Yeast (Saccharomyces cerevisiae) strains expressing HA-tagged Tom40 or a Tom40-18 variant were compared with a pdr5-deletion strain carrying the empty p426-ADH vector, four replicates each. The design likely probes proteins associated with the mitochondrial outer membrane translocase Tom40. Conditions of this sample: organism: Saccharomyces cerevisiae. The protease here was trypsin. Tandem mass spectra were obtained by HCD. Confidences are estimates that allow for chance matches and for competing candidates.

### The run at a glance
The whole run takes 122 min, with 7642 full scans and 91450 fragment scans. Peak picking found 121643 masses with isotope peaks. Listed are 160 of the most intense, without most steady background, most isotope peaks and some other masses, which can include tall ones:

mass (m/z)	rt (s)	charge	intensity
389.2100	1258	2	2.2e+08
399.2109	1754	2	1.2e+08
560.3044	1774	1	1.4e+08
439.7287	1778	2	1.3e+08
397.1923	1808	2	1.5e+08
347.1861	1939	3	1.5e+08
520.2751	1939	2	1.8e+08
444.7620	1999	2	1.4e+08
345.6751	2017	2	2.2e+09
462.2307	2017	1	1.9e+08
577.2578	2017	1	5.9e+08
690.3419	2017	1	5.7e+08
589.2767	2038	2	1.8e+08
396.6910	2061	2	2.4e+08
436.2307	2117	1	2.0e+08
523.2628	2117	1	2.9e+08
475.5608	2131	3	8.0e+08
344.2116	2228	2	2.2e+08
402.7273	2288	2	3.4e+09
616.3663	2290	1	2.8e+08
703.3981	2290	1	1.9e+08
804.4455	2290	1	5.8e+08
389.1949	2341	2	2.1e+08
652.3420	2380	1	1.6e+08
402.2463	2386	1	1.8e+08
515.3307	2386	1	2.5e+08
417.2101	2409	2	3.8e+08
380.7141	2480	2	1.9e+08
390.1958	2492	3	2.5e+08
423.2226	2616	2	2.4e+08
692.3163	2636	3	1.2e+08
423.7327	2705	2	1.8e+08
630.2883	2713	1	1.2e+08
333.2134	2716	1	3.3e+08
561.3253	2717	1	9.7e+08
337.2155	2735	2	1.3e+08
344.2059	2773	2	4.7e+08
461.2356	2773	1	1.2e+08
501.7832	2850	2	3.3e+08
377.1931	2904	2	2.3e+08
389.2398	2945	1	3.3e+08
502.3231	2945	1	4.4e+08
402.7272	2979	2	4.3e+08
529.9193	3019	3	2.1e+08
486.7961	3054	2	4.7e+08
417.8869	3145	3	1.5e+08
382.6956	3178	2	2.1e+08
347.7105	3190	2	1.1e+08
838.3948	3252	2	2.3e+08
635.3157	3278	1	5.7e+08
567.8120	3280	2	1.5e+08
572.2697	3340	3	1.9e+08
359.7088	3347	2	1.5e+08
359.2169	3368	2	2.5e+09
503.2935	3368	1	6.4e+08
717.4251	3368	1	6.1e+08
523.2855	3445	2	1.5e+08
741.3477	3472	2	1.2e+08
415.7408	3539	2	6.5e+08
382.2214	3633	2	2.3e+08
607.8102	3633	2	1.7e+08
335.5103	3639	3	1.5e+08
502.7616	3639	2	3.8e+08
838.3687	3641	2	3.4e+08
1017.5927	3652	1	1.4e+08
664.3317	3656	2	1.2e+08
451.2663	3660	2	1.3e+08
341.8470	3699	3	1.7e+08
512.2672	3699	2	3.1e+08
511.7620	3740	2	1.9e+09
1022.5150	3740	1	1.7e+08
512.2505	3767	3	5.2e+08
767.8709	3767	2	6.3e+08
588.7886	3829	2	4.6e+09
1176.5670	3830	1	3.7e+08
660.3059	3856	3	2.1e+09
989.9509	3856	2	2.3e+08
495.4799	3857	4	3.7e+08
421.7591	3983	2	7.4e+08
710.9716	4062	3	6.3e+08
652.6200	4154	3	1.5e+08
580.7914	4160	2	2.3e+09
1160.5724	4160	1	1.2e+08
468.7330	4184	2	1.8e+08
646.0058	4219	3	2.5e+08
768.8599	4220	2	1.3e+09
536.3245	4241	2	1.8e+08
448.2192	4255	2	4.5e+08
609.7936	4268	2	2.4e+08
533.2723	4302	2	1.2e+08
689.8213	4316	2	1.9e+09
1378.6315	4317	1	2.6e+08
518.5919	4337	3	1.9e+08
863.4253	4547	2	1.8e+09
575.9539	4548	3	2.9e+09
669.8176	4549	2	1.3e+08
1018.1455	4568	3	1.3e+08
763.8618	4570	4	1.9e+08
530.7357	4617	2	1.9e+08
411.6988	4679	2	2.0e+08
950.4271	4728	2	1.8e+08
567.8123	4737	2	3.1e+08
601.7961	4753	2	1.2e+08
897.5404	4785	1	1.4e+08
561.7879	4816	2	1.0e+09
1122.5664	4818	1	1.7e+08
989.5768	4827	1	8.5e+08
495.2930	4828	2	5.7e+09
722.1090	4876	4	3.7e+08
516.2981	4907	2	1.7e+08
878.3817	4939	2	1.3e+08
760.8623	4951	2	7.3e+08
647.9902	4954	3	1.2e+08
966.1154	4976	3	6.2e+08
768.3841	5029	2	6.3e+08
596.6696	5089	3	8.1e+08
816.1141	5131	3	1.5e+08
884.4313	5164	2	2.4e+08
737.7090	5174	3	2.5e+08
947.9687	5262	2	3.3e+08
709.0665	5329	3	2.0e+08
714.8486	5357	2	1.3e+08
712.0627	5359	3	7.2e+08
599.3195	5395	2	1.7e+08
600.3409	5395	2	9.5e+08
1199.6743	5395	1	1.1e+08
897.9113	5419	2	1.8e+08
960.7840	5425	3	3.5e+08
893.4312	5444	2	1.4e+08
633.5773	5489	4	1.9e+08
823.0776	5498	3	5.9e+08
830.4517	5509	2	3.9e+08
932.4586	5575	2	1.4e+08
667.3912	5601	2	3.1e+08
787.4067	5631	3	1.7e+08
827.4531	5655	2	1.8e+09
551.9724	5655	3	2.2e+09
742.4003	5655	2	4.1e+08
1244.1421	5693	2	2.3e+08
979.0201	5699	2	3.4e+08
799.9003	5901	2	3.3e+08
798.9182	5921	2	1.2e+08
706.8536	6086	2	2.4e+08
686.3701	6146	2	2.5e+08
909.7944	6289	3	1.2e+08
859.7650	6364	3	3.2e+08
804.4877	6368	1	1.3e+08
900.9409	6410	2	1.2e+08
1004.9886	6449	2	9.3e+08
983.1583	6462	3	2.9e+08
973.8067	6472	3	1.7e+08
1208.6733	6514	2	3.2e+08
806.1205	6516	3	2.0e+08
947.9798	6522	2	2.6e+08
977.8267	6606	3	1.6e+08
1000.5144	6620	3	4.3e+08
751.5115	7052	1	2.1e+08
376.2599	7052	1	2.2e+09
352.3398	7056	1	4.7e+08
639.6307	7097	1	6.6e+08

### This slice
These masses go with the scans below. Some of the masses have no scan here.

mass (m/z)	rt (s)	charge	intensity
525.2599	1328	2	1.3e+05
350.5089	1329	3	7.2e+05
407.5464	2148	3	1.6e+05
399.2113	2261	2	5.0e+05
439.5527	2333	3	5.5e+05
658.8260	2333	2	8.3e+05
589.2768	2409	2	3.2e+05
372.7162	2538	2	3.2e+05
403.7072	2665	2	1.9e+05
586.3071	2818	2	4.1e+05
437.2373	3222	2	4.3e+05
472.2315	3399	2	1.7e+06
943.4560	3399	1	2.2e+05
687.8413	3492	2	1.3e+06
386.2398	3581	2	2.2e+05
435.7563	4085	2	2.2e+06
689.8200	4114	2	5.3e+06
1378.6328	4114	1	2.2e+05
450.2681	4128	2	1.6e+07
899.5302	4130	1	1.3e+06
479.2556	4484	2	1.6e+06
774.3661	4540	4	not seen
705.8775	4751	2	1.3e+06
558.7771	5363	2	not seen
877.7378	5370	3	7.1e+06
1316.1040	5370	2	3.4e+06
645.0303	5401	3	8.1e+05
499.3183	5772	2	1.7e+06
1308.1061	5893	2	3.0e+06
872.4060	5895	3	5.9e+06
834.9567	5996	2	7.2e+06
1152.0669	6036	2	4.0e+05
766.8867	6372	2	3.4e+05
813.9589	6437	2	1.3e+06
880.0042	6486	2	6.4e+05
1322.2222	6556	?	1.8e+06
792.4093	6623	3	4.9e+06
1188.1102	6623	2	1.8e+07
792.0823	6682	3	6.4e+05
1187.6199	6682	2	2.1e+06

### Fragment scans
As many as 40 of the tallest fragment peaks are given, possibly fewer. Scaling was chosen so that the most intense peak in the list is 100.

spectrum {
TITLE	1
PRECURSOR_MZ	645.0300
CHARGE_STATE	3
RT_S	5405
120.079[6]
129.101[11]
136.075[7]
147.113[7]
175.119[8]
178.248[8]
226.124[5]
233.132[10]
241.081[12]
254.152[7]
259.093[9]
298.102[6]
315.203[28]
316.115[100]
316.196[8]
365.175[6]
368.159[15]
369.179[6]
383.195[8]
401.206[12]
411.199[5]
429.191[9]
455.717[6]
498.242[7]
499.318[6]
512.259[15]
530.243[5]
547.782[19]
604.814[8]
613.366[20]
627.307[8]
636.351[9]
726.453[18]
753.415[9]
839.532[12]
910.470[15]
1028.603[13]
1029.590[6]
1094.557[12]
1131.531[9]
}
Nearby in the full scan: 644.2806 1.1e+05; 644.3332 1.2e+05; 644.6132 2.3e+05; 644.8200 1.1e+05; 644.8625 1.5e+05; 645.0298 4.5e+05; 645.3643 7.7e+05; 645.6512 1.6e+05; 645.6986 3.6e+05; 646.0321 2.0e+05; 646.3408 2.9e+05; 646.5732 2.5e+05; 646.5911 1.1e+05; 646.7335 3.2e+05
Potential peptides:
1. SKVEHEAELALLNALPAK, probability 0.99
Fragment matches:
| m/z | ion |
|---|---|
| 129.101 | y1-H2O |
| 147.113 | y1 |
| 315.203 | b3 |
| 455.717 | b8²⁺ |
| 499.318 | y5 |
| 512.259 | b9²⁺ |
| 547.782 | b10²⁺ |
| 613.366 | y6 |
| 726.453 | y7 |
| 839.532 | y8 |
| 1094.557 | b10 |

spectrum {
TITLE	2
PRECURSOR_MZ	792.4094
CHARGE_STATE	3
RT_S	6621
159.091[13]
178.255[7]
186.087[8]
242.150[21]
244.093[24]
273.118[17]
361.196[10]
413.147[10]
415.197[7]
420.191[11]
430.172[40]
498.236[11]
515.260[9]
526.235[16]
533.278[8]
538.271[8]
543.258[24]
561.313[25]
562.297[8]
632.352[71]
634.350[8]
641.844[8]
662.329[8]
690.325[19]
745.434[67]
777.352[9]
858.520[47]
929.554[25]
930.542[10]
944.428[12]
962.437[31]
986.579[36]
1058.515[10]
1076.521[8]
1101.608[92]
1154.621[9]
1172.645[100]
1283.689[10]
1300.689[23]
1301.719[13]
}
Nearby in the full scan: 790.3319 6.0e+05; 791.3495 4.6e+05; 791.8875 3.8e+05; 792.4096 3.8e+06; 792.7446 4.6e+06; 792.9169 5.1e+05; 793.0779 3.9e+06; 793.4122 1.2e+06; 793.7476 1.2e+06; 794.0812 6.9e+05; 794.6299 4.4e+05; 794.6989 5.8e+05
Potential peptides:
1. QDWIFSGQLQAN[Deamidated]GALIASLWR, probability 0.99
Fragment matches:
| m/z | ion |
|---|---|
| 159.091 | immonium W |
| 186.087 | internal GQ |
| 242.150 | internal QL |
| 244.093 | b2 |
| 273.118 | internal SGQ |
| 361.196 | y2 |
| 413.147 | b3-NH3 |
| 415.197 | internal DWI |
| 420.191 | internal FSGQ |
| 430.172 | b3 |
| 515.260 | a4 |
| 526.235 | b4-NH3 |
| 543.258 | b4 |
| 561.313 | y4 |
| 632.352 | y5 |
| 641.844 | y12-H2O²⁺ |
| 662.329 | a5 |
| 690.325 | b5 |
| 745.434 | y6 |
| 777.352 | b6 |
| 858.520 | y7 |
| 929.554 | y8 |
| 944.428 | b8-H2O |
| 962.437 | b8 |
| 986.579 | y9 |
| 1101.608 | y10 |
| 1154.621 | y11-H2O |
| 1172.645 | y11 |
| 1283.689 | y12-NH3 |
| 1300.689 | y12 |

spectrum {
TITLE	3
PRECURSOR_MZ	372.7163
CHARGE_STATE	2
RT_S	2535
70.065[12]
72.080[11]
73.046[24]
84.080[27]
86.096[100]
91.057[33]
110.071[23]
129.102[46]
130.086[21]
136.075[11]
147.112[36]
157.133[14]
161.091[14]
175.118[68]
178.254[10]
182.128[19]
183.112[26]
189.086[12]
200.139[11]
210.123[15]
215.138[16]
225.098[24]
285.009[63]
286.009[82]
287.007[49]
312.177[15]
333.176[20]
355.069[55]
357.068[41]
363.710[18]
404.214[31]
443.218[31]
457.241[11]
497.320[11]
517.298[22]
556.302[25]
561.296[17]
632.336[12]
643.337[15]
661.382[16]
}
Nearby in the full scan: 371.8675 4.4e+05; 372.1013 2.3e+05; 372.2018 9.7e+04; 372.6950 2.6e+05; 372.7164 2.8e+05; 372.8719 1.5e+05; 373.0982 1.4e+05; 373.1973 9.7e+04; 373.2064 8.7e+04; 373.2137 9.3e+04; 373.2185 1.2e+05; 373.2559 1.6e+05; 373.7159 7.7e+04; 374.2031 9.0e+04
Potential peptides:
1. QVLAGEK, probability 0.95
Fragment matches:
| m/z | ion |
|---|---|
| 72.080 | immonium V |
| 84.080 | immonium K-NH3 |
| 86.096 | immonium L/I |
| 129.102 | y1-H2O |
| 130.086 | y1-NH3 |
| 147.112 | y1 |
| 200.139 | a2 |
| 210.123 | b2-H2O |
| 333.176 | y3 |
| 363.710 | prec-H2O²⁺ |
| 404.214 | y4 |
| 517.298 | y5 |

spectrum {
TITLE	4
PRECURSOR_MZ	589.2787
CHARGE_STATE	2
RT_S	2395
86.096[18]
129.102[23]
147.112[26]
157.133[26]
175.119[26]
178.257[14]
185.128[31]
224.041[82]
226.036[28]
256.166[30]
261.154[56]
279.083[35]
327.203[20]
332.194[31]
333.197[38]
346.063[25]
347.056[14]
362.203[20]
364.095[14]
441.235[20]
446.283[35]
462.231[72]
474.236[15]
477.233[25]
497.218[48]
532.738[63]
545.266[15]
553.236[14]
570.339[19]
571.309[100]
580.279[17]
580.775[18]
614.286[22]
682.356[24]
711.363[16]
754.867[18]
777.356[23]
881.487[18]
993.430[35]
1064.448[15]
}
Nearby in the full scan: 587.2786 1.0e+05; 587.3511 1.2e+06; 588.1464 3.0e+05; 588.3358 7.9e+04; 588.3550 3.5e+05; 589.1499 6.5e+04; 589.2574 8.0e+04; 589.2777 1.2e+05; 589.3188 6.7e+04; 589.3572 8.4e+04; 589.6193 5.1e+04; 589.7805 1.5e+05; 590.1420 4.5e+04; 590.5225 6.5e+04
Potential peptides:
1. IASEYHN[Deamidated]NTK, probability 0.98
Fragment matches:
| m/z | ion |
|---|---|
| 86.096 | immonium L/I |
| 129.102 | y1-H2O |
| 147.112 | y1 |
| 157.133 | a2 |
| 185.128 | b2 |
| 362.203 | y3 |
| 477.233 | y4 |
| 497.218 | y8²⁺ |
| 532.738 | y9²⁺ |
| 580.279 | prec-H2O²⁺ |
| 580.775 | prec-NH3²⁺ |
| 614.286 | y5 |
| 777.356 | y6 |
| 993.430 | y8 |
| 1064.448 | y9 |

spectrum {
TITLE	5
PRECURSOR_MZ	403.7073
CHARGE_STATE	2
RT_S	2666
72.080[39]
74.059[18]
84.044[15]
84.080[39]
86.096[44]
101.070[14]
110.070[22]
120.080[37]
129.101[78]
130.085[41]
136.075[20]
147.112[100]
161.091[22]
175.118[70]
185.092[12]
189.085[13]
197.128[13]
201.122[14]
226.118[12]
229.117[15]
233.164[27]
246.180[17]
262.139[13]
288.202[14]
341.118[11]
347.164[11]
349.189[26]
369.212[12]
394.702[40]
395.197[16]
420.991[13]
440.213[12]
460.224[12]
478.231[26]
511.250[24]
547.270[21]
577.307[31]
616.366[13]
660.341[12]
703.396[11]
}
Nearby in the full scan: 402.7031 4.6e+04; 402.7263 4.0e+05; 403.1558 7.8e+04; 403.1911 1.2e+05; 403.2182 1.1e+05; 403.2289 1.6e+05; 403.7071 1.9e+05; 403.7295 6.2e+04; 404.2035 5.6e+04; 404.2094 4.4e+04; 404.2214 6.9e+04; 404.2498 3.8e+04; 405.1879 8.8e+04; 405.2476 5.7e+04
Potential peptides:
1. QTVEAMK, probability 0.80
Fragment matches:
| m/z | ion |
|---|---|
| 72.080 | immonium V |
| 74.059 | immonium T |
| 84.044 | immonium E-H2O |
| 84.080 | immonium K-NH3 |
| 101.070 | a1 |
| 129.101 | y1-H2O |
| 130.085 | y1-NH3 |
| 147.112 | y1 |
| 349.189 | y3 |
| 394.702 | prec-H2O²⁺ |
| 395.197 | prec-NH3²⁺ |
| 440.213 | b4-H2O |
| 460.224 | y4-H2O |
| 478.231 | y4 |
| 511.250 | b5-H2O |
| 577.307 | y5 |
| 660.341 | y6-H2O |

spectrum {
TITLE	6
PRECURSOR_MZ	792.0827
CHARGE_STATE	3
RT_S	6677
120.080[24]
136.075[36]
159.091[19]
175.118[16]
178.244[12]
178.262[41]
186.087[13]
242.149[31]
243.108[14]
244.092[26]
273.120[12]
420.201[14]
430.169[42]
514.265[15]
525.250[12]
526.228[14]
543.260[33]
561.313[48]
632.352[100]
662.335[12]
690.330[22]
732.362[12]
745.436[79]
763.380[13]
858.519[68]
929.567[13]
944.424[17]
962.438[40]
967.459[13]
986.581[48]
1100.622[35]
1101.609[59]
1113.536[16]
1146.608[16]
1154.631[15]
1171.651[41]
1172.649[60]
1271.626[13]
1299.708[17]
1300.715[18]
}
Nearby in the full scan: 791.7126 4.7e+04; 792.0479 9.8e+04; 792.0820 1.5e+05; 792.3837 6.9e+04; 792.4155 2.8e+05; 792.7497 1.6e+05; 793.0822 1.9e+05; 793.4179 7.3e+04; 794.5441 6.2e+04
Against scan 2, this peptide measures about 0.98 Da lighter. Recurring here: that scan's b5, b8, y4, y5, y6, y7, y8 and y9. Moved by the same mass: that scan's y10 to 1100.622, y11 to 1171.651, y12 to 1299.708.
Potential peptides:
1. QDWIFSGQLQANGALIASLWR, probability 0.99
Fragment matches:
| m/z | ion |
|---|---|
| 120.080 | immonium F |
| 159.091 | immonium W |
| 175.118 | y1 |
| 186.087 | internal GQ |
| 242.149 | internal QL |
| 243.108 | internal ANG |
| 244.092 | b2 |
| 273.120 | internal SGQ |
| 430.169 | b3 |
| 525.250 | b4-H2O |
| 526.228 | b4-NH3 |
| 543.260 | b4 |
| 561.313 | y4 |
| 632.352 | y5 |
| 690.330 | b5 |
| 745.436 | y6 |
| 858.519 | y7 |
| 929.567 | y8 |
| 944.424 | b8-H2O |
| 962.438 | b8 |
| 986.581 | y9 |
| 1100.622 | y10 |
| 1154.631 | y11-NH3 |
| 1171.651 | y11 |
| 1299.708 | y12 |
| 1300.715 | y12 isotope |

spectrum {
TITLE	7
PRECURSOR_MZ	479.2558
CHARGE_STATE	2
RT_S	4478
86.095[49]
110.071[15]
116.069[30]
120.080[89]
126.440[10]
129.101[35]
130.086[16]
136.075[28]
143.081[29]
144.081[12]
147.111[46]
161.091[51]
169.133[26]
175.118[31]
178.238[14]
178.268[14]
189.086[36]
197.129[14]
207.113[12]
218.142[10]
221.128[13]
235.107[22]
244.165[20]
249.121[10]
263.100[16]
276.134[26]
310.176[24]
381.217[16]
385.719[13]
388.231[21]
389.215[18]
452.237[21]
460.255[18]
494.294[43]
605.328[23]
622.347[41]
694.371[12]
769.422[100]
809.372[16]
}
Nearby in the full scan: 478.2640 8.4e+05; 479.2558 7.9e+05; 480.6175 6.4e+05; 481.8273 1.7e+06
Potential peptides:
1. STFQLAYK, probability 0.99
Fragment matches:
| m/z | ion |
|---|---|
| 86.095 | immonium L/I |
| 120.080 | immonium F |
| 129.101 | y1-H2O |
| 130.086 | y1-NH3 |
| 136.075 | immonium Y |
| 147.111 | y1 |
| 161.091 | a2 |
| 189.086 | b2 |
| 207.113 | internal AY-CO |
| 221.128 | internal TF-CO |
| 235.107 | internal AY |
| 249.121 | internal TF |
| 276.134 | internal FQ |
| 310.176 | y2 |
| 381.217 | y3 |
| 389.215 | internal FQL |
| 460.255 | internal FQLA |
| 494.294 | y4 |
| 605.328 | y5-NH3 |
| 622.347 | y5 |
| 769.422 | y6 |

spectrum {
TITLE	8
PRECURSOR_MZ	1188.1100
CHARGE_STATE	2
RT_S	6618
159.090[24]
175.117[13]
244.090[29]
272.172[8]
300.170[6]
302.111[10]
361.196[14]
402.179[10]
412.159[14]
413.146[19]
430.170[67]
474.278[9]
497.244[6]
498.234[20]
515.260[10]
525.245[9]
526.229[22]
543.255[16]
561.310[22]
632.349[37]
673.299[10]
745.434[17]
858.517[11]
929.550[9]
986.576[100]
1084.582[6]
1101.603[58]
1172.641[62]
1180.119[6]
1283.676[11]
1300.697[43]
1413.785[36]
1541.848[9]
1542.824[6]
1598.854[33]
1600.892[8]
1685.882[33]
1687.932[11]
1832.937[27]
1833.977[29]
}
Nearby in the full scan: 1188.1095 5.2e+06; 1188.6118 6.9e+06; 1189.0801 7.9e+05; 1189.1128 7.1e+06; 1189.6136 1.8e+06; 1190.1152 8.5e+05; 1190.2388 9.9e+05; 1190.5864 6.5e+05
Same neutral mass as scan 2, at another charge and at about the same time. Shared peaks include that scan's y5, y6, y7, y8, y9, y10, y11 and y12.
Potential peptides:
1. QDWIFSGQLQAN[Deamidated]GALIASLWR, probability 0.99
Fragment matches:
| m/z | ion |
|---|---|
| 159.090 | immonium W |
| 175.117 | y1 |
| 244.090 | b2 |
| 272.172 | internal WI-CO |
| 300.170 | internal WI |
| 302.111 | internal DW |
| 361.196 | y2 |
| 402.179 | a3 |
| 412.159 | b3-H2O |
| 413.146 | b3-NH3 |
| 430.170 | b3 |
| 474.278 | y3 |
| 515.260 | a4 |
| 525.245 | b4-H2O |
| 526.229 | b4-NH3 |
| 543.255 | b4 |
| 561.310 | y4 |
| 632.349 | y5 |
| 673.299 | b5-NH3 |
| 745.434 | y6 |
| 858.517 | y7 |
| 929.550 | y8 |
| 986.576 | y9 |
| 1084.582 | y10-NH3 |
| 1101.603 | y10 |
| 1172.641 | y11 |
| 1283.676 | y12-NH3 |
| 1300.697 | y12 |
| 1413.785 | y13 |
| 1541.848 | y14 |
| 1598.854 | y15 |
| 1685.882 | y16 |
| 1832.937 | y17 |

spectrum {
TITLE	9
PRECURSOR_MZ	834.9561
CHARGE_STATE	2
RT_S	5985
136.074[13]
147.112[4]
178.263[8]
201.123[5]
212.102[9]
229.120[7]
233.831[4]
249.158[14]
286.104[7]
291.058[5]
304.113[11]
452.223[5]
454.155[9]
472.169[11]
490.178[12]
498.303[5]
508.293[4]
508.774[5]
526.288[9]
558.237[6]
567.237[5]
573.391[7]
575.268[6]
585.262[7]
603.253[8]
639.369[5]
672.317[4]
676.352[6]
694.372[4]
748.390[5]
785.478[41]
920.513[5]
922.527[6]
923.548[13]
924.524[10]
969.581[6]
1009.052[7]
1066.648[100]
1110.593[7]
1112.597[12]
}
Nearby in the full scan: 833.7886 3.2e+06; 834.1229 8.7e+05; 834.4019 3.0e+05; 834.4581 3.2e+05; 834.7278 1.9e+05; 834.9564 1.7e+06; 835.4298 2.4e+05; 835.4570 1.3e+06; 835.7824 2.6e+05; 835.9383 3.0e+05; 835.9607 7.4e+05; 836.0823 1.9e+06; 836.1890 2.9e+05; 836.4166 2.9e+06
Potential peptides:
1. ADSTDLPAIPDSIILK, probability 0.90
Fragment matches:
| m/z | ion |
|---|---|
| 147.112 | y1 |
| 201.123 | internal SI |
| 229.120 | internal DL |
| 286.104 | internal DST-H2O |
| 304.113 | internal DST |
| 472.169 | b5-H2O |
| 490.178 | b5 |
| 526.288 | internal PDSII |
| 573.391 | y5 |
| 575.268 | a6 |
| 585.262 | b6-H2O |
| 603.253 | b6 |
| 639.369 | y12-NH3²⁺ |
| 785.478 | y7 |
| 969.581 | y9 |
| 1066.648 | y10 |

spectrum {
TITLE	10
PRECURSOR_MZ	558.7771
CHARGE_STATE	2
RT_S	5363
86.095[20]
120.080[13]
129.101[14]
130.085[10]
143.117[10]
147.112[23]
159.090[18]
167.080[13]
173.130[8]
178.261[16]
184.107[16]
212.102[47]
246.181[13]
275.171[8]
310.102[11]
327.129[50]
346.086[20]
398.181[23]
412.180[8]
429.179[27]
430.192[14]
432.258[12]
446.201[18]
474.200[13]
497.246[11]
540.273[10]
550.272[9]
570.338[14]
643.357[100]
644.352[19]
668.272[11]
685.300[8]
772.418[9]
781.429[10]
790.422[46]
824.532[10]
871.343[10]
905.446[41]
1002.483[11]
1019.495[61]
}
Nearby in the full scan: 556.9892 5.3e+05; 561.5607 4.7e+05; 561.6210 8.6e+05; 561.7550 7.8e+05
Potential peptides:
1. PNDFPNWVK, probability 0.99
Fragment matches:
| m/z | ion |
|---|---|
| 120.080 | immonium F |
| 129.101 | y1-H2O |
| 130.085 | y1-NH3 |
| 147.112 | y1 |
| 159.090 | immonium W |
| 184.107 | a2 |
| 212.102 | b2 |
| 246.181 | y2 |
| 310.102 | b3-NH3 |
| 327.129 | b3 |
| 398.181 | internal PNW |
| 432.258 | y3 |
| 446.201 | a4 |
| 474.200 | b4 |
| 497.246 | internal PNWV |
| 550.272 | prec-NH3²⁺ |
| 643.357 | y5 |
| 668.272 | b6-NH3 |
| 685.300 | b6 |
| 790.422 | y6 |
| 905.446 | y7 |
| 1002.483 | y8-NH3 |
| 1019.495 | y8 |

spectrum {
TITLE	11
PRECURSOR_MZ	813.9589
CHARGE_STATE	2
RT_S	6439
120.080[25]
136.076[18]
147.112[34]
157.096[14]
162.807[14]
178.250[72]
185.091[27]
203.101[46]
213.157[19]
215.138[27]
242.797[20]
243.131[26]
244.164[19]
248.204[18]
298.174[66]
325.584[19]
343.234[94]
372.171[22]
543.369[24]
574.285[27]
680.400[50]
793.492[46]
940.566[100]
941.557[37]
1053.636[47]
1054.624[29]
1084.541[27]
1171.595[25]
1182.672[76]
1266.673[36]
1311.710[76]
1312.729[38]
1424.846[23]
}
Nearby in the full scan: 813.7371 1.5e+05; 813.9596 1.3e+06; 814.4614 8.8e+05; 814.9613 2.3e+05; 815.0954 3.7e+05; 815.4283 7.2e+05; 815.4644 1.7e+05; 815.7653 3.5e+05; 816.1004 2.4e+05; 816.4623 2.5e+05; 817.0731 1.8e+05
Potential peptides:
1. TTIEEIFLHSLPVK, probability 0.99
Fragment matches:
| m/z | ion |
|---|---|
| 120.080 | immonium F |
| 147.112 | y1 |
| 185.091 | b2-H2O |
| 203.101 | b2 |
| 215.138 | internal TI |
| 243.131 | internal IE |
| 298.174 | b3-H2O |
| 343.234 | y3 |
| 372.171 | internal IEE |
| 680.400 | y6 |
| 793.492 | y7 |
| 940.566 | y8 |
| 1053.636 | y9 |
| 1084.541 | b9 |
| 1171.595 | b10 |
| 1182.672 | y10 |
| 1266.673 | b11-H2O |
| 1311.710 | y11 |

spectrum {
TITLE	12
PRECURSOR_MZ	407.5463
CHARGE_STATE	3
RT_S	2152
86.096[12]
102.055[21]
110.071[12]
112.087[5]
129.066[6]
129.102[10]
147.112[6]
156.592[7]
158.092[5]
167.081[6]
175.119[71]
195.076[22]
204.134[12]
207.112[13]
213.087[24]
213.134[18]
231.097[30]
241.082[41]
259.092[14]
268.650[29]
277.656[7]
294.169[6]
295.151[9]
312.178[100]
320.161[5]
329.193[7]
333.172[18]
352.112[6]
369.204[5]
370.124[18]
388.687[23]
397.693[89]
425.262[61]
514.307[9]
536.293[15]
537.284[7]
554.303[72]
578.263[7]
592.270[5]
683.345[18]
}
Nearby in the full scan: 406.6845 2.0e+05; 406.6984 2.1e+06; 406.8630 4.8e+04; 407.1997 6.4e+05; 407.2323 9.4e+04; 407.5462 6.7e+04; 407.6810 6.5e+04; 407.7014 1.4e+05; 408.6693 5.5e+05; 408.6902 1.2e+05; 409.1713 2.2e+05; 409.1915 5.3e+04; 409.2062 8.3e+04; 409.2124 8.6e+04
Potential peptides:
1. ASRSHQELHR, probability 0.98
Fragment matches:
| m/z | ion |
|---|---|
| 86.096 | immonium L/I |
| 102.055 | immonium E |
| 110.071 | immonium H |
| 112.087 | immonium R-NH3 |
| 156.592 | y2²⁺ |
| 158.092 | b3²⁺ |
| 175.119 | y1 |
| 213.134 | y3²⁺ |
| 268.650 | y4-H2O²⁺ |
| 277.656 | y4²⁺ |
| 294.169 | y2-H2O |
| 295.151 | y2-NH3 |
| 312.178 | y2 |
| 333.172 | y5-NH3²⁺ |
| 425.262 | y3 |
| 536.293 | y4-H2O |
| 554.303 | y4 |

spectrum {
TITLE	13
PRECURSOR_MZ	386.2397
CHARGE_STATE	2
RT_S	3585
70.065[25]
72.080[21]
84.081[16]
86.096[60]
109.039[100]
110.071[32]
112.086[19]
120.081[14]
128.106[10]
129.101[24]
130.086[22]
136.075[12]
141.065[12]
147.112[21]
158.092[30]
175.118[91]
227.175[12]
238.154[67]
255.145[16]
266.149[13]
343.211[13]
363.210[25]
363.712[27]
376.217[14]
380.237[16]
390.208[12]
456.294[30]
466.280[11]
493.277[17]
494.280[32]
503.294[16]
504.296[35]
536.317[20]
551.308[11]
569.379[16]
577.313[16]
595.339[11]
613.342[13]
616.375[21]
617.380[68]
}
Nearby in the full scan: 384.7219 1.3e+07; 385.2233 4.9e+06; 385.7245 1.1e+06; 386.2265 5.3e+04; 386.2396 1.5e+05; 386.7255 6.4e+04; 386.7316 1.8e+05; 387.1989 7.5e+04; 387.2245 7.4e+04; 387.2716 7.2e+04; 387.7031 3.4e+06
Potential peptides:
1. TTILAPR, probability 0.95
Fragment matches:
| m/z | ion |
|---|---|
| 70.065 | immonium P |
| 86.096 | immonium L/I |
| 112.086 | immonium R-NH3 |
| 158.092 | y1-NH3 |
| 175.118 | y1 |
| 255.145 | y2-NH3 |
| 343.211 | y3 |
| 456.294 | y4 |
| 569.379 | y5 |

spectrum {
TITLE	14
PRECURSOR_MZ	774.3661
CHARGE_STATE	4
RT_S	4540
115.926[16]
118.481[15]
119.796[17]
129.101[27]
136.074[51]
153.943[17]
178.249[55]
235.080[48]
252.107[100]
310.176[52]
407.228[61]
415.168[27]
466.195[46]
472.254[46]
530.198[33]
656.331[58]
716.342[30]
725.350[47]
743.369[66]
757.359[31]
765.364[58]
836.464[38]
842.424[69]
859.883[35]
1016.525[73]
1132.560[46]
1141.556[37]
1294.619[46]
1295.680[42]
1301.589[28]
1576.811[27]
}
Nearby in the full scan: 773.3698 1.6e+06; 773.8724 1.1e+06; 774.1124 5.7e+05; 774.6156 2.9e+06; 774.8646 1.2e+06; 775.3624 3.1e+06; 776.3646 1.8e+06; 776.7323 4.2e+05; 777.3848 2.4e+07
Potential peptides: none found

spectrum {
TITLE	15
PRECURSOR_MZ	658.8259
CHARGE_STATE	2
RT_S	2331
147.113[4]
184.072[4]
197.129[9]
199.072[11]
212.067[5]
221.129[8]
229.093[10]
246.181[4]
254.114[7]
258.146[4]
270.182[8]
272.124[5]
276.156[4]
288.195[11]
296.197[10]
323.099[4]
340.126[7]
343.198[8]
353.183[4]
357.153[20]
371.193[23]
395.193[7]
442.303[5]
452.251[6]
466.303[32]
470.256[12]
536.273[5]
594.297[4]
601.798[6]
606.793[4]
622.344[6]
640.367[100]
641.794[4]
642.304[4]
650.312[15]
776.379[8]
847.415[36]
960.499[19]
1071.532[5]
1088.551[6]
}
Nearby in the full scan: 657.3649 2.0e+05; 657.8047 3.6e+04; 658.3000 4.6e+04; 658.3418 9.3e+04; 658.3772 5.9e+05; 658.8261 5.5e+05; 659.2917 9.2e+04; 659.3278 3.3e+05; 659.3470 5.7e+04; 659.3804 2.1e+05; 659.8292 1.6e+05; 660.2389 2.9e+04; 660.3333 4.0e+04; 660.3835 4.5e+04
Potential peptides:
1. NNQIANEEKEK, probability 0.99
Fragment matches:
| m/z | ion |
|---|---|
| 147.113 | y1 |
| 212.067 | b2-NH3 |
| 229.093 | b2 |
| 258.146 | y2-H2O |
| 276.156 | y2 |
| 340.126 | b3-NH3 |
| 357.153 | b3 |
| 536.273 | y9-NH3²⁺ |
| 601.798 | y10²⁺ |
| 650.312 | prec-NH3²⁺ |
| 776.379 | y6 |
| 847.415 | y7 |
| 960.499 | y8 |
| 1071.532 | y9-NH3 |
| 1088.551 | y9 |

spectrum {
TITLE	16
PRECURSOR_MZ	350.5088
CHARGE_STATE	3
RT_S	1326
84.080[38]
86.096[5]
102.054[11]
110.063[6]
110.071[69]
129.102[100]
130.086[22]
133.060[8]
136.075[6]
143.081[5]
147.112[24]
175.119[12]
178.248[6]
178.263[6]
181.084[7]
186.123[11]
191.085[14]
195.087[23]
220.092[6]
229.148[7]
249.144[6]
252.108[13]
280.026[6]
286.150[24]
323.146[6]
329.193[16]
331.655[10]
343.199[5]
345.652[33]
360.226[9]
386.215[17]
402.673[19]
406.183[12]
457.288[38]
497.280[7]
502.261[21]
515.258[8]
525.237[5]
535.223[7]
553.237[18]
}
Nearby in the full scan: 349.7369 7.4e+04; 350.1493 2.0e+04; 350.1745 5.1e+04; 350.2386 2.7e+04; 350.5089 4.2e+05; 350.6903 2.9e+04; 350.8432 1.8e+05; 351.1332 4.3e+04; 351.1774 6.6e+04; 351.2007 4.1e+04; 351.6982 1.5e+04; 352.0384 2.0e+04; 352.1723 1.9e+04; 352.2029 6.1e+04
Potential peptides:
1. HGQTEHNVK, probability 0.99
Fragment matches:
| m/z | ion |
|---|---|
| 84.080 | immonium K-NH3 |
| 102.054 | immonium E |
| 110.071 | immonium H |
| 129.102 | y1-H2O |
| 130.086 | y1-NH3 |
| 147.112 | y1 |
| 195.087 | b2 |
| 249.144 | y4²⁺ |
| 323.146 | b3 |
| 343.199 | y3-NH3 |
| 345.652 | b6²⁺ |
| 360.226 | y3 |
| 402.673 | b7²⁺ |
| 406.183 | b4-H2O |
| 497.280 | y4 |
| 525.237 | a5 |
| 535.223 | b5-H2O |
| 553.237 | b5 |

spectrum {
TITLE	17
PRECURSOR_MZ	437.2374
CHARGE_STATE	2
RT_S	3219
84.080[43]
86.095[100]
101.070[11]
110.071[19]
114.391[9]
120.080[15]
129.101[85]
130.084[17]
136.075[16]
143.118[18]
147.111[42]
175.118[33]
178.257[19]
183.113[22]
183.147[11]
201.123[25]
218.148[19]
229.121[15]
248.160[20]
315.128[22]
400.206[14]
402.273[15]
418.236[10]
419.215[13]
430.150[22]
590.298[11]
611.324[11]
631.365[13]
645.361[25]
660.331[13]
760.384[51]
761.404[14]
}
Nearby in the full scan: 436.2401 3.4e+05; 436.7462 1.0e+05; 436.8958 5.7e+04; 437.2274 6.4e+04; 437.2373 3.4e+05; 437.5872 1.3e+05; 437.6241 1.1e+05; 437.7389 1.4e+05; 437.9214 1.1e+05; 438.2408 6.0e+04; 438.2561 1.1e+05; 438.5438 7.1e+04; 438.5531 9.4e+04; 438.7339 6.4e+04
Potential peptides:
1. LDDQALAK, probability 0.98
Fragment matches:
| m/z | ion |
|---|---|
| 84.080 | immonium K-NH3 |
| 86.095 | immonium L/I |
| 101.070 | immonium Q |
| 129.101 | y1-H2O |
| 130.084 | y1-NH3 |
| 147.111 | y1 |
| 201.123 | a2 |
| 218.148 | y2 |
| 229.121 | b2 |
| 402.273 | y4 |
| 645.361 | y6 |
| 760.384 | y7 |

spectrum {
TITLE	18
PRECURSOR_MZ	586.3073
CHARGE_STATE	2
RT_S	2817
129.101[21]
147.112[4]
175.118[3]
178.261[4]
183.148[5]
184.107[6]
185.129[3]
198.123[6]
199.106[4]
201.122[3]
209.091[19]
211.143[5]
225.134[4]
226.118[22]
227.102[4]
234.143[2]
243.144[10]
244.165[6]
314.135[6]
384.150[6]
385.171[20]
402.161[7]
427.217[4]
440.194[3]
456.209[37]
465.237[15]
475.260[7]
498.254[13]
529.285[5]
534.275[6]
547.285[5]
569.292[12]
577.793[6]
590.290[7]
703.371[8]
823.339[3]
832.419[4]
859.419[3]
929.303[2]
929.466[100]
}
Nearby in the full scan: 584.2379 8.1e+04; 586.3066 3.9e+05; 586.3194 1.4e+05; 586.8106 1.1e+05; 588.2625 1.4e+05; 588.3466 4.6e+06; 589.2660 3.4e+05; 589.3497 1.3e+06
Potential peptides:
1. NKPEIDAATGR, probability 0.99
Fragment matches:
| m/z | ion |
|---|---|
| 175.118 | y1 |
| 199.106 | internal PE-CO |
| 209.091 | internal PE-H2O |
| 225.134 | b2-H2O |
| 226.118 | b2-NH3 |
| 227.102 | internal PE |
| 243.144 | b2 |
| 465.237 | y9²⁺ |
| 475.260 | y5 |
| 529.285 | y10²⁺ |
| 577.793 | prec-NH3²⁺ |
| 590.290 | y6 |
| 703.371 | y7 |
| 832.419 | y8 |
| 929.466 | y9 |

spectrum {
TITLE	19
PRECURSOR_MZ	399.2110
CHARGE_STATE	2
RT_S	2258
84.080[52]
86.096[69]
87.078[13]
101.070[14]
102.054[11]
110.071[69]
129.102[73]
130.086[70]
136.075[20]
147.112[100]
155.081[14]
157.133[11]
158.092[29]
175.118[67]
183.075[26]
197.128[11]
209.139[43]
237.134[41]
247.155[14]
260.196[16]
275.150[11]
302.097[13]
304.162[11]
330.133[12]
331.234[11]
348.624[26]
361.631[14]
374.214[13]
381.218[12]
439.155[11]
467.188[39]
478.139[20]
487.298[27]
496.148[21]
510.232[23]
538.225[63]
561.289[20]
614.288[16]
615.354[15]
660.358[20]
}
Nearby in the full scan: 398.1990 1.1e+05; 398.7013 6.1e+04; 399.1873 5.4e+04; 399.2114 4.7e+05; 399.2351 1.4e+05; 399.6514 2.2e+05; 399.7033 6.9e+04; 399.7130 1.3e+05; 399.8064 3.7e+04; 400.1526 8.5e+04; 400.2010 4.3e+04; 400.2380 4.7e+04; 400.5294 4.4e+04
Potential peptides:
1. HVDDAIK, probability 0.99
Fragment matches:
| m/z | ion |
|---|---|
| 84.080 | immonium K-NH3 |
| 86.096 | immonium L/I |
| 110.071 | immonium H |
| 129.102 | y1-H2O |
| 130.086 | y1-NH3 |
| 147.112 | y1 |
| 209.139 | a2 |
| 237.134 | b2 |
| 260.196 | y2 |
| 302.097 | internal DDA |
| 331.234 | y3 |
| 467.188 | b4 |
| 510.232 | a5 |
| 538.225 | b5 |
| 561.289 | y5 |
| 660.358 | y6 |

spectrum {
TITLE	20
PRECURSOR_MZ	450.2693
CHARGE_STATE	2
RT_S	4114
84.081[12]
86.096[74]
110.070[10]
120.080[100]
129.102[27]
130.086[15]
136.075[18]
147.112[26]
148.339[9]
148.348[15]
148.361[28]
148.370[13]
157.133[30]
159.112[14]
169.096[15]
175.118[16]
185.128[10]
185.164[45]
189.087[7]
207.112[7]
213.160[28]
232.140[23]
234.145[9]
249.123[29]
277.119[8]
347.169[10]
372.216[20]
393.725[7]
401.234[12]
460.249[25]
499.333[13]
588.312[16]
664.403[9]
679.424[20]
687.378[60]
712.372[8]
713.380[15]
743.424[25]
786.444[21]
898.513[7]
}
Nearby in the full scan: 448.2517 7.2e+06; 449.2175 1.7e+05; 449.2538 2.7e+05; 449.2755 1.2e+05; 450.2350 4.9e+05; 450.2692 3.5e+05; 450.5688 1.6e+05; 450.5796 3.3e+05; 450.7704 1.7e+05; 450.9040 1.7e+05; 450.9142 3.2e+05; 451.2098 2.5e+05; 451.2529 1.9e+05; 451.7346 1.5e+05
Potential peptides:
1. LVVENLGR, probability 0.98
Fragment matches:
| m/z | ion |
|---|---|
| 86.096 | immonium L/I |
| 175.118 | y1 |
| 185.164 | a2 |
| 213.160 | b2 |
| 232.140 | y2 |
| 393.725 | y7²⁺ |
| 588.312 | y5 |
| 687.378 | y6 |
| 786.444 | y7 |

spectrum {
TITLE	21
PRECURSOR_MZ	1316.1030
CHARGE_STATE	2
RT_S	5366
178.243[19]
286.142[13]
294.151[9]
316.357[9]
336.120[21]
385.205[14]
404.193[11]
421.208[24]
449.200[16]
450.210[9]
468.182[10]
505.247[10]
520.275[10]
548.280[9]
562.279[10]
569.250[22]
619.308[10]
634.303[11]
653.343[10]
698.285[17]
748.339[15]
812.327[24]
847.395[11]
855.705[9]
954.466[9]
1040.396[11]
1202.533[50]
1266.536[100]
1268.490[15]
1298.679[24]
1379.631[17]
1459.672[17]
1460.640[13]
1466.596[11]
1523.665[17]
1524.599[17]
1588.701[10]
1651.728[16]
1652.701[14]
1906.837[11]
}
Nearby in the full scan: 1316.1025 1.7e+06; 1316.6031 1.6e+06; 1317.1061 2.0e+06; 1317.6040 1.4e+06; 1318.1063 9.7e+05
Potential peptides:
1. YDGIVLATM[+15.9949]GAGSLPEEVNETC[+71.0371]M[+15.9949]K, probability 0.90
Fragment matches:
| m/z | ion |
|---|---|
| 286.142 | internal DGI |
| 294.151 | y2 |
| 336.120 | b3 |
| 421.208 | a4 |
| 449.200 | b4 |
| 505.247 | y4-CH4SO |
| 520.275 | a5 |
| 548.280 | b5 |
| 569.250 | y4 |
| 698.285 | y5 |
| 812.327 | y6 |
| 847.395 | y7-CH4SO |
| 1202.533 | y10-CH4SO |
| 1266.536 | y10 |
| 1379.631 | y11 |
| 1459.672 | y13-CH4SO |
| 1523.665 | y13 |
| 1651.728 | y15 |

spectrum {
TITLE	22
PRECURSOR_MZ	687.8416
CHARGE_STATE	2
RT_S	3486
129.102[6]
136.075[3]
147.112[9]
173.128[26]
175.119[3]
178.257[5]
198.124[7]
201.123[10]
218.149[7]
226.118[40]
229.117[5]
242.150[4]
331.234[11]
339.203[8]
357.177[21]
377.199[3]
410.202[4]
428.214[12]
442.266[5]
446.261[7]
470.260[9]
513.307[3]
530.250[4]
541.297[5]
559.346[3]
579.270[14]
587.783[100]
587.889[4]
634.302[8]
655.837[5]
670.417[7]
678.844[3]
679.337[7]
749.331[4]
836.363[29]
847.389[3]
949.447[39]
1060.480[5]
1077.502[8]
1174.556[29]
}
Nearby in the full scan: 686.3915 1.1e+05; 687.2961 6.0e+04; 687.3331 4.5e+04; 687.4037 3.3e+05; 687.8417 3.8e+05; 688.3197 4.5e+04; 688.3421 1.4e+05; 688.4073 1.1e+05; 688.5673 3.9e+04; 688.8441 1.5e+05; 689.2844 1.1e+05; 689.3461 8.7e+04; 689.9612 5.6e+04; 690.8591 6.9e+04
Potential peptides:
1. TVPQISDQETEK, probability 0.99
Fragment matches:
| m/z | ion |
|---|---|
| 129.102 | y1-H2O |
| 147.112 | y1 |
| 173.128 | a2 |
| 198.124 | internal PQ-CO |
| 201.123 | b2 |
| 226.118 | internal PQ |
| 242.150 | internal QI |
| 339.203 | internal PQI |
| 377.199 | y3 |
| 530.250 | y9-H2O²⁺ |
| 579.270 | y10-NH3²⁺ |
| 587.783 | y10²⁺ |
| 634.302 | y5 |
| 749.331 | y6 |
| 836.363 | y7 |
| 949.447 | y8 |
| 1060.480 | y9-NH3 |
| 1077.502 | y9 |
| 1174.556 | y10 |

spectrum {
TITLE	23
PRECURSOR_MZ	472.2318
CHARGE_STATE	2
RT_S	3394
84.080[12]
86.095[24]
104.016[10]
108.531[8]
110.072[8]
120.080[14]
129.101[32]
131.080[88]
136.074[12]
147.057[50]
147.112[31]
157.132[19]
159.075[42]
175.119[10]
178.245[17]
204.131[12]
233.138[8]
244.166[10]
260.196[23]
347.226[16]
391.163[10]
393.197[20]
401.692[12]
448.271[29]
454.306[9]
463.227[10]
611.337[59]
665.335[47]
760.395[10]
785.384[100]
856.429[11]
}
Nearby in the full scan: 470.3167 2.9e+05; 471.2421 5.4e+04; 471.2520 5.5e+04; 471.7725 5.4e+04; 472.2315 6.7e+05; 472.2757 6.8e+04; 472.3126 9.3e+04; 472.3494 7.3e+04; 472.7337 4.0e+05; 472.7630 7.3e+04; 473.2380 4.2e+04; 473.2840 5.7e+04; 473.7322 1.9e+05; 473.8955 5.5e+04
Potential peptides:
1. SAC[+71.0371]YTSLK, probability 0.90
Fragment matches:
| m/z | ion |
|---|---|
| 84.080 | immonium K-NH3 |
| 86.095 | immonium L/I |
| 129.101 | y1-H2O |
| 131.080 | a2 |
| 136.074 | immonium Y |
| 147.112 | y1 |
| 159.075 | b2 |
| 260.196 | y2 |
| 347.226 | y3 |
| 393.197 | y6²⁺ |
| 448.271 | y4 |
| 463.227 | prec-H2O²⁺ |
| 611.337 | y5 |
| 785.384 | y6 |
| 856.429 | y7 |

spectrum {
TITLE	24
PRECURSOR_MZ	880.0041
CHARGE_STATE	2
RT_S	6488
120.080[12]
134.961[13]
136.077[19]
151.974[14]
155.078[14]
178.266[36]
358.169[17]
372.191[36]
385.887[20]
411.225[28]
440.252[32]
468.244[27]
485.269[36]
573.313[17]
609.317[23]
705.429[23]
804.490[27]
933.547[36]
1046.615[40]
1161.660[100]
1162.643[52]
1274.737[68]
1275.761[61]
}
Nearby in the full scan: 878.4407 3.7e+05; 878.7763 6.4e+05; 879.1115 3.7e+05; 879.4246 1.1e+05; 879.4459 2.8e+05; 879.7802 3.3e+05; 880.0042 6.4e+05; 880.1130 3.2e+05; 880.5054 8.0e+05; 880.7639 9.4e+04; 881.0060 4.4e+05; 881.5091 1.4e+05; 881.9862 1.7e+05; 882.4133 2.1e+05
Potential peptides:
1. IGSNLLDLEVVQFAIK, probability 0.90
Fragment matches:
| m/z | ion |
|---|---|
| 120.080 | immonium F |
| 372.191 | b4 |
| 468.244 | b5-NH3 |
| 485.269 | b5 |
| 705.429 | y6 |
| 804.490 | y7 |
| 933.547 | y8 |
| 1046.615 | y9 |
| 1161.660 | y10 |
| 1274.737 | y11 |

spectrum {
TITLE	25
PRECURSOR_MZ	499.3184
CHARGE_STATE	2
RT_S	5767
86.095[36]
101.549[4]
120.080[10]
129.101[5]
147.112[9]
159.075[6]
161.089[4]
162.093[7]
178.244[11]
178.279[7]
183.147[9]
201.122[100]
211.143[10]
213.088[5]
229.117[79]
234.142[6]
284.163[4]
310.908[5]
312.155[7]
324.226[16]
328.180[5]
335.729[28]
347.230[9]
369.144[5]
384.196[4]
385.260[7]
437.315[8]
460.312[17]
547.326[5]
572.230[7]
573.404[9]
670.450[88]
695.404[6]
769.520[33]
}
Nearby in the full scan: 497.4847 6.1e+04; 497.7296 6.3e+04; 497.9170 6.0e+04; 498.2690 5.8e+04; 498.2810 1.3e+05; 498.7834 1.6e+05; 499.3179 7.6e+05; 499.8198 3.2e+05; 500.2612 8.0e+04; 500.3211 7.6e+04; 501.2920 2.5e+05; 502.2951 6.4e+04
Potential peptides:
1. DIVPILLSK, probability 0.99
Fragment matches:
| m/z | ion |
|---|---|
| 86.095 | immonium L/I |
| 129.101 | y1-H2O |
| 147.112 | y1 |
| 183.147 | internal PI-CO |
| 201.122 | a2 |
| 211.143 | internal PI |
| 229.117 | b2 |
| 234.142 | y2 |
| 324.226 | internal PIL |
| 328.180 | b3 |
| 335.729 | y6²⁺ |
| 347.230 | y3 |
| 385.260 | y7²⁺ |
| 437.315 | internal PILL |
| 460.312 | y4 |
| 573.404 | y5 |
| 670.450 | y6 |
| 769.520 | y7 |

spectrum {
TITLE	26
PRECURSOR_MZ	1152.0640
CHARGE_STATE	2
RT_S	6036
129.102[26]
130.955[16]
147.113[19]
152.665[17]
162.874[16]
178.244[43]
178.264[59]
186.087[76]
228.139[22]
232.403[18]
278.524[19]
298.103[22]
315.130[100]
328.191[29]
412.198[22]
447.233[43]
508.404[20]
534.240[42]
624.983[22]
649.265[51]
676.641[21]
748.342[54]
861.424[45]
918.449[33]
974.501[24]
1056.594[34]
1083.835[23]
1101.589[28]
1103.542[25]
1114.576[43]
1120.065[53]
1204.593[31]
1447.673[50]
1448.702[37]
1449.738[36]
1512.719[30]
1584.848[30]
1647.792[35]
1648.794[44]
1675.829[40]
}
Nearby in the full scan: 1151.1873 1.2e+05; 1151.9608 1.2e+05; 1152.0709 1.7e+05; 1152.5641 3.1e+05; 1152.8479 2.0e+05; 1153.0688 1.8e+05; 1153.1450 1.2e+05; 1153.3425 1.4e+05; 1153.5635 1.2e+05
Potential peptides:
1. GQEIVESLNETELLVDEEEK, probability 0.99
Fragment matches:
| m/z | ion |
|---|---|
| 129.102 | y1-H2O |
| 147.113 | y1 |
| 186.087 | b2 |
| 298.103 | b3-NH3 |
| 315.130 | b3 |
| 534.240 | y4 |
| 649.265 | y5 |
| 748.342 | y6 |
| 861.424 | y7 |
| 974.501 | y8 |
| 1103.542 | y9 |
| 1204.593 | y10 |
| 1447.673 | y12 |
| 1647.792 | y14 |
| 1648.794 | y14 isotope |

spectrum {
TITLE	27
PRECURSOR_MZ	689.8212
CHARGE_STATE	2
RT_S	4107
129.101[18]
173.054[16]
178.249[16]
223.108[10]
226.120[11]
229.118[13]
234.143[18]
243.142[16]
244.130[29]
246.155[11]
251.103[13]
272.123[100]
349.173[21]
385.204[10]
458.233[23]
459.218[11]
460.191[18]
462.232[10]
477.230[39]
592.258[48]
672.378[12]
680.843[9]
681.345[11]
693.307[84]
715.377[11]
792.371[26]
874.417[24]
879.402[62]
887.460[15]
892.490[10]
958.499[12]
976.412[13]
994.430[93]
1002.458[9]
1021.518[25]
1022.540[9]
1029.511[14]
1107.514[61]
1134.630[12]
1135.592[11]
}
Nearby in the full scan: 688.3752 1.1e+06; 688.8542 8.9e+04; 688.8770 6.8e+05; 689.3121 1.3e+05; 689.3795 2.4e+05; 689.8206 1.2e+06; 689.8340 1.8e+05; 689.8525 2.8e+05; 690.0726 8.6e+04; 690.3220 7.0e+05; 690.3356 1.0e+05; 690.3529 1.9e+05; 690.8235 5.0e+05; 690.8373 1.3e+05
Potential peptides:
1. DGVLDSVTDQDSK, probability 0.99
Fragment matches:
| m/z | ion |
|---|---|
| 129.101 | y1-H2O |
| 173.054 | b2 |
| 229.118 | internal LD |
| 234.143 | y2 |
| 244.130 | a3 |
| 272.123 | b3 |
| 349.173 | y3 |
| 385.204 | b4 |
| 459.218 | y4-H2O |
| 477.230 | y4 |
| 592.258 | y5 |
| 693.307 | y6 |
| 792.371 | y7 |
| 879.402 | y8 |
| 976.412 | y9-H2O |
| 994.430 | y9 |
| 1107.514 | y10 |

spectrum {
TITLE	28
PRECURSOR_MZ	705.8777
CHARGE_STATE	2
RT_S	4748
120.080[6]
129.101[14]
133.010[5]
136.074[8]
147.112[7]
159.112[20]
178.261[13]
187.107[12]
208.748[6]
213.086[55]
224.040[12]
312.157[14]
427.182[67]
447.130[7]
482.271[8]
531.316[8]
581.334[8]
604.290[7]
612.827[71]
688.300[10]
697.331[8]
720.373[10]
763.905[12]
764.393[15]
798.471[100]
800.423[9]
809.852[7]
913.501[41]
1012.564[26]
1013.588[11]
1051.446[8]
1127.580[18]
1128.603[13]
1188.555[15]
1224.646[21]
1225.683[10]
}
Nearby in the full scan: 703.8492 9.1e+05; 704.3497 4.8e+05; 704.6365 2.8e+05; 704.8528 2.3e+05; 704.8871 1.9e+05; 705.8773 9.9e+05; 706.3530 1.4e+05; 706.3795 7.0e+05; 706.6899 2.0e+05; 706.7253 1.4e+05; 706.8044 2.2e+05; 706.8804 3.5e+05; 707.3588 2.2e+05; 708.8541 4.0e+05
Potential peptides:
1. SVPDVDPAVVDVAK, probability 0.99
Fragment matches:
| m/z | ion |
|---|---|
| 129.101 | y1-H2O |
| 147.112 | y1 |
| 159.112 | a2 |
| 187.107 | b2 |
| 213.086 | internal PD |
| 312.157 | internal VPD |
| 427.182 | internal PDVD |
| 531.316 | y5 |
| 612.827 | y12²⁺ |
| 798.471 | y8 |
| 913.501 | y9 |
| 1012.564 | y10 |
| 1127.580 | y11 |
| 1224.646 | y12 |

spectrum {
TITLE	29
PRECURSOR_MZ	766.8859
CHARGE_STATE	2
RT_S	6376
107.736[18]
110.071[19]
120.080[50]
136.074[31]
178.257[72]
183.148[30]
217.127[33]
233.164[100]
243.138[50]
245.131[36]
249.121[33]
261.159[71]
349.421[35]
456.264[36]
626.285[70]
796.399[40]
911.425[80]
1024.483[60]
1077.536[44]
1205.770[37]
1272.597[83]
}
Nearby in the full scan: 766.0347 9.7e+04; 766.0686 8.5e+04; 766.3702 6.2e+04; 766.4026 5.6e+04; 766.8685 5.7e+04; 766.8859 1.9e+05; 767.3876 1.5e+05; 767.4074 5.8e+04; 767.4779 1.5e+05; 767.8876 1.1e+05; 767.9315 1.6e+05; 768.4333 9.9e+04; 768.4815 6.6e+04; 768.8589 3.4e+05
Potential peptides:
1. FITFLDAVYDSGGK, probability 0.90
Fragment matches:
| m/z | ion |
|---|---|
| 120.080 | immonium F |
| 136.074 | immonium Y |
| 233.164 | a2 |
| 261.159 | b2 |
| 626.285 | y6 |
| 796.399 | y8 |
| 911.425 | y9 |
| 1024.483 | y10 |
| 1272.597 | b11 |

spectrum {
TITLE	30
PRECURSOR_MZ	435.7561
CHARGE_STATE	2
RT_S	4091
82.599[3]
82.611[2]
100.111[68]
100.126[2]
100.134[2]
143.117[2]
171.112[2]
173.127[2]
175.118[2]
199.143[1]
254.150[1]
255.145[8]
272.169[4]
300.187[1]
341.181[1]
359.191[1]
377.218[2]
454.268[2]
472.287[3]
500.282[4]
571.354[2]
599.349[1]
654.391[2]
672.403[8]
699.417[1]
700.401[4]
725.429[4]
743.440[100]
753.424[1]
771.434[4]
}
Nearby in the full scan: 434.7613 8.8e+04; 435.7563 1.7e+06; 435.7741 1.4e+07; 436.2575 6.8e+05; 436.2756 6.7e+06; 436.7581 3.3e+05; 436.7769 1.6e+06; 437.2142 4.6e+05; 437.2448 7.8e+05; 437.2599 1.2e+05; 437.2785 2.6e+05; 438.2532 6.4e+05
Potential peptides:
1. AVVESLPR, probability 0.55
Fragment matches:
| m/z | ion |
|---|---|
| 143.117 | a2 |
| 171.112 | b2 |
| 175.118 | y1 |
| 255.145 | y2-NH3 |
| 272.169 | y2 |
| 472.287 | y4 |
| 599.349 | b6 |
| 700.401 | y6 |

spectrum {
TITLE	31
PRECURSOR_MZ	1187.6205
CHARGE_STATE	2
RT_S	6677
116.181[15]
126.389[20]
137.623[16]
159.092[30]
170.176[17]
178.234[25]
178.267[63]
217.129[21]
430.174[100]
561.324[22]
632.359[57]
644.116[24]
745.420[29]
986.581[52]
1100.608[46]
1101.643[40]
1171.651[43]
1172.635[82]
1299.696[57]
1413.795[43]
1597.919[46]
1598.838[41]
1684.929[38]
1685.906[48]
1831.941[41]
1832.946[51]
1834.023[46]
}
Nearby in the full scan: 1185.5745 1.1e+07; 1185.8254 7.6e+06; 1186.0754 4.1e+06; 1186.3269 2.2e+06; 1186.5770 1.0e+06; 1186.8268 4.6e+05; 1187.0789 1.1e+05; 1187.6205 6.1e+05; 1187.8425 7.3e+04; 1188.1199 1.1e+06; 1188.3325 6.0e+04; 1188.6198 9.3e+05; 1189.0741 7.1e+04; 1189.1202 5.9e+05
Same neutral mass as scan 6, in a different charge state and at about the same time. The peaks in common include that scan's b3, y4, y5, y9, y10, y11 and y12.
Potential peptides:
1. QDWIFSGQLQANGALIASLWR, probability 0.90
Fragment matches:
| m/z | ion |
|---|---|
| 159.092 | immonium W |
| 430.174 | b3 |
| 561.324 | y4 |
| 632.359 | y5 |
| 986.581 | y9 |
| 1100.608 | y10 |
| 1171.651 | y11 |
| 1299.696 | y12 |
| 1684.929 | y16 |

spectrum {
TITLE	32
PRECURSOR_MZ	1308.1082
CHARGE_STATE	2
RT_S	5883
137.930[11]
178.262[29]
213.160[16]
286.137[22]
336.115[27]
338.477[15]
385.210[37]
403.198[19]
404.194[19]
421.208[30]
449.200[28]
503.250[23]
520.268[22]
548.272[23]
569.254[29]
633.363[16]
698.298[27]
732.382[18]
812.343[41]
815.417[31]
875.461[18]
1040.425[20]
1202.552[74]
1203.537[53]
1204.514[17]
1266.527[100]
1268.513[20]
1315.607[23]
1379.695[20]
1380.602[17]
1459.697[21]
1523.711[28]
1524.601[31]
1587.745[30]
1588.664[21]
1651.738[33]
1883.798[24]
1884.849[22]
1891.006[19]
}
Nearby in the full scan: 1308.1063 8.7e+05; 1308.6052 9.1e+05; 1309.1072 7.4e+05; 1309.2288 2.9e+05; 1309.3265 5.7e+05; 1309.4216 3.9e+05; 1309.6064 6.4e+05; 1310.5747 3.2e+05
Relative to scan 21, the neutral mass is about 15.99 Da lighter. The peaks in common include scan 21's b3, b4, b5, y5, y6, y10 and y15.
Potential peptides:
1. YDGIVLATMGAGSLPEEVNETC[+71.0371]M[+15.9949]K, probability 0.90
Fragment matches:
| m/z | ion |
|---|---|
| 286.137 | internal DGI |
| 336.115 | b3 |
| 404.194 | y3-CH4SO |
| 421.208 | a4 |
| 449.200 | b4 |
| 548.272 | b5 |
| 569.254 | internal PEEVN |
| 698.298 | y5 |
| 732.382 | b7 |
| 812.343 | y6 |
| 815.417 | b8-H2O |
| 1040.425 | y8 |
| 1266.527 | y10 |
| 1315.607 | y11-CH4SO |
| 1651.738 | y15 |
| 1883.798 | y17 |

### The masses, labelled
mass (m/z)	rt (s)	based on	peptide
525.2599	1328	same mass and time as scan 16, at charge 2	HGQTEHNVK
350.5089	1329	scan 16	HGQTEHNVK
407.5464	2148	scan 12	ASRSHQELHR
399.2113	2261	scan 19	HVDDAIK
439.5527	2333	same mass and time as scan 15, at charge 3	NNQIANEEKEK
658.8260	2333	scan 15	NNQIANEEKEK
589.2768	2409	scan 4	IASEYHN[Deamidated]NTK
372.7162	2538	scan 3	QVLAGEK
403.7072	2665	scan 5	QTVEAMK (uncertain)
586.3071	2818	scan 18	NKPEIDAATGR
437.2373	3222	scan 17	LDDQALAK
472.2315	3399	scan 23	SAC[+71.0371]YTSLK
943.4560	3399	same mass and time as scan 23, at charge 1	SAC[+71.0371]YTSLK
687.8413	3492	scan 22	TVPQISDQETEK
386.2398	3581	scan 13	TTILAPR
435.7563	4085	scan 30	AVVESLPR (uncertain)
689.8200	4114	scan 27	DGVLDSVTDQDSK
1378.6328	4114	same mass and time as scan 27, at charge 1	DGVLDSVTDQDSK
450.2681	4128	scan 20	LVVENLGR
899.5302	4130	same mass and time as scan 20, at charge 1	LVVENLGR
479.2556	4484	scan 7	STFQLAYK
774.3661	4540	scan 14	unknown
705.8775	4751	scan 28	SVPDVDPAVVDVAK
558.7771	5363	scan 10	PNDFPNWVK
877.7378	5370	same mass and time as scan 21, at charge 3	YDGIVLATM[+15.9949]GAGSLPEEVNETC[+71.0371]M[+15.9949]K
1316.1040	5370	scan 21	YDGIVLATM[+15.9949]GAGSLPEEVNETC[+71.0371]M[+15.9949]K
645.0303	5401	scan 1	SKVEHEAELALLNALPAK
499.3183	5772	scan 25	DIVPILLSK
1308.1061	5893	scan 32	YDGIVLATMGAGSLPEEVNETC[+71.0371]M[+15.9949]K
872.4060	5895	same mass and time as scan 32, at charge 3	YDGIVLATMGAGSLPEEVNETC[+71.0371]M[+15.9949]K
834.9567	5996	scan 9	ADSTDLPAIPDSIILK
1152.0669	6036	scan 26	GQEIVESLNETELLVDEEEK
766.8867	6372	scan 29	FITFLDAVYDSGGK
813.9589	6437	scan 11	TTIEEIFLHSLPVK
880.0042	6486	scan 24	IGSNLLDLEVVQFAIK
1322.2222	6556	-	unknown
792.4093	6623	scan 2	QDWIFSGQLQAN[Deamidated]GALIASLWR
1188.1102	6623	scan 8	QDWIFSGQLQAN[Deamidated]GALIASLWR
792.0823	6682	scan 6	QDWIFSGQLQANGALIASLWR
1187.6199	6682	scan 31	QDWIFSGQLQANGALIASLWR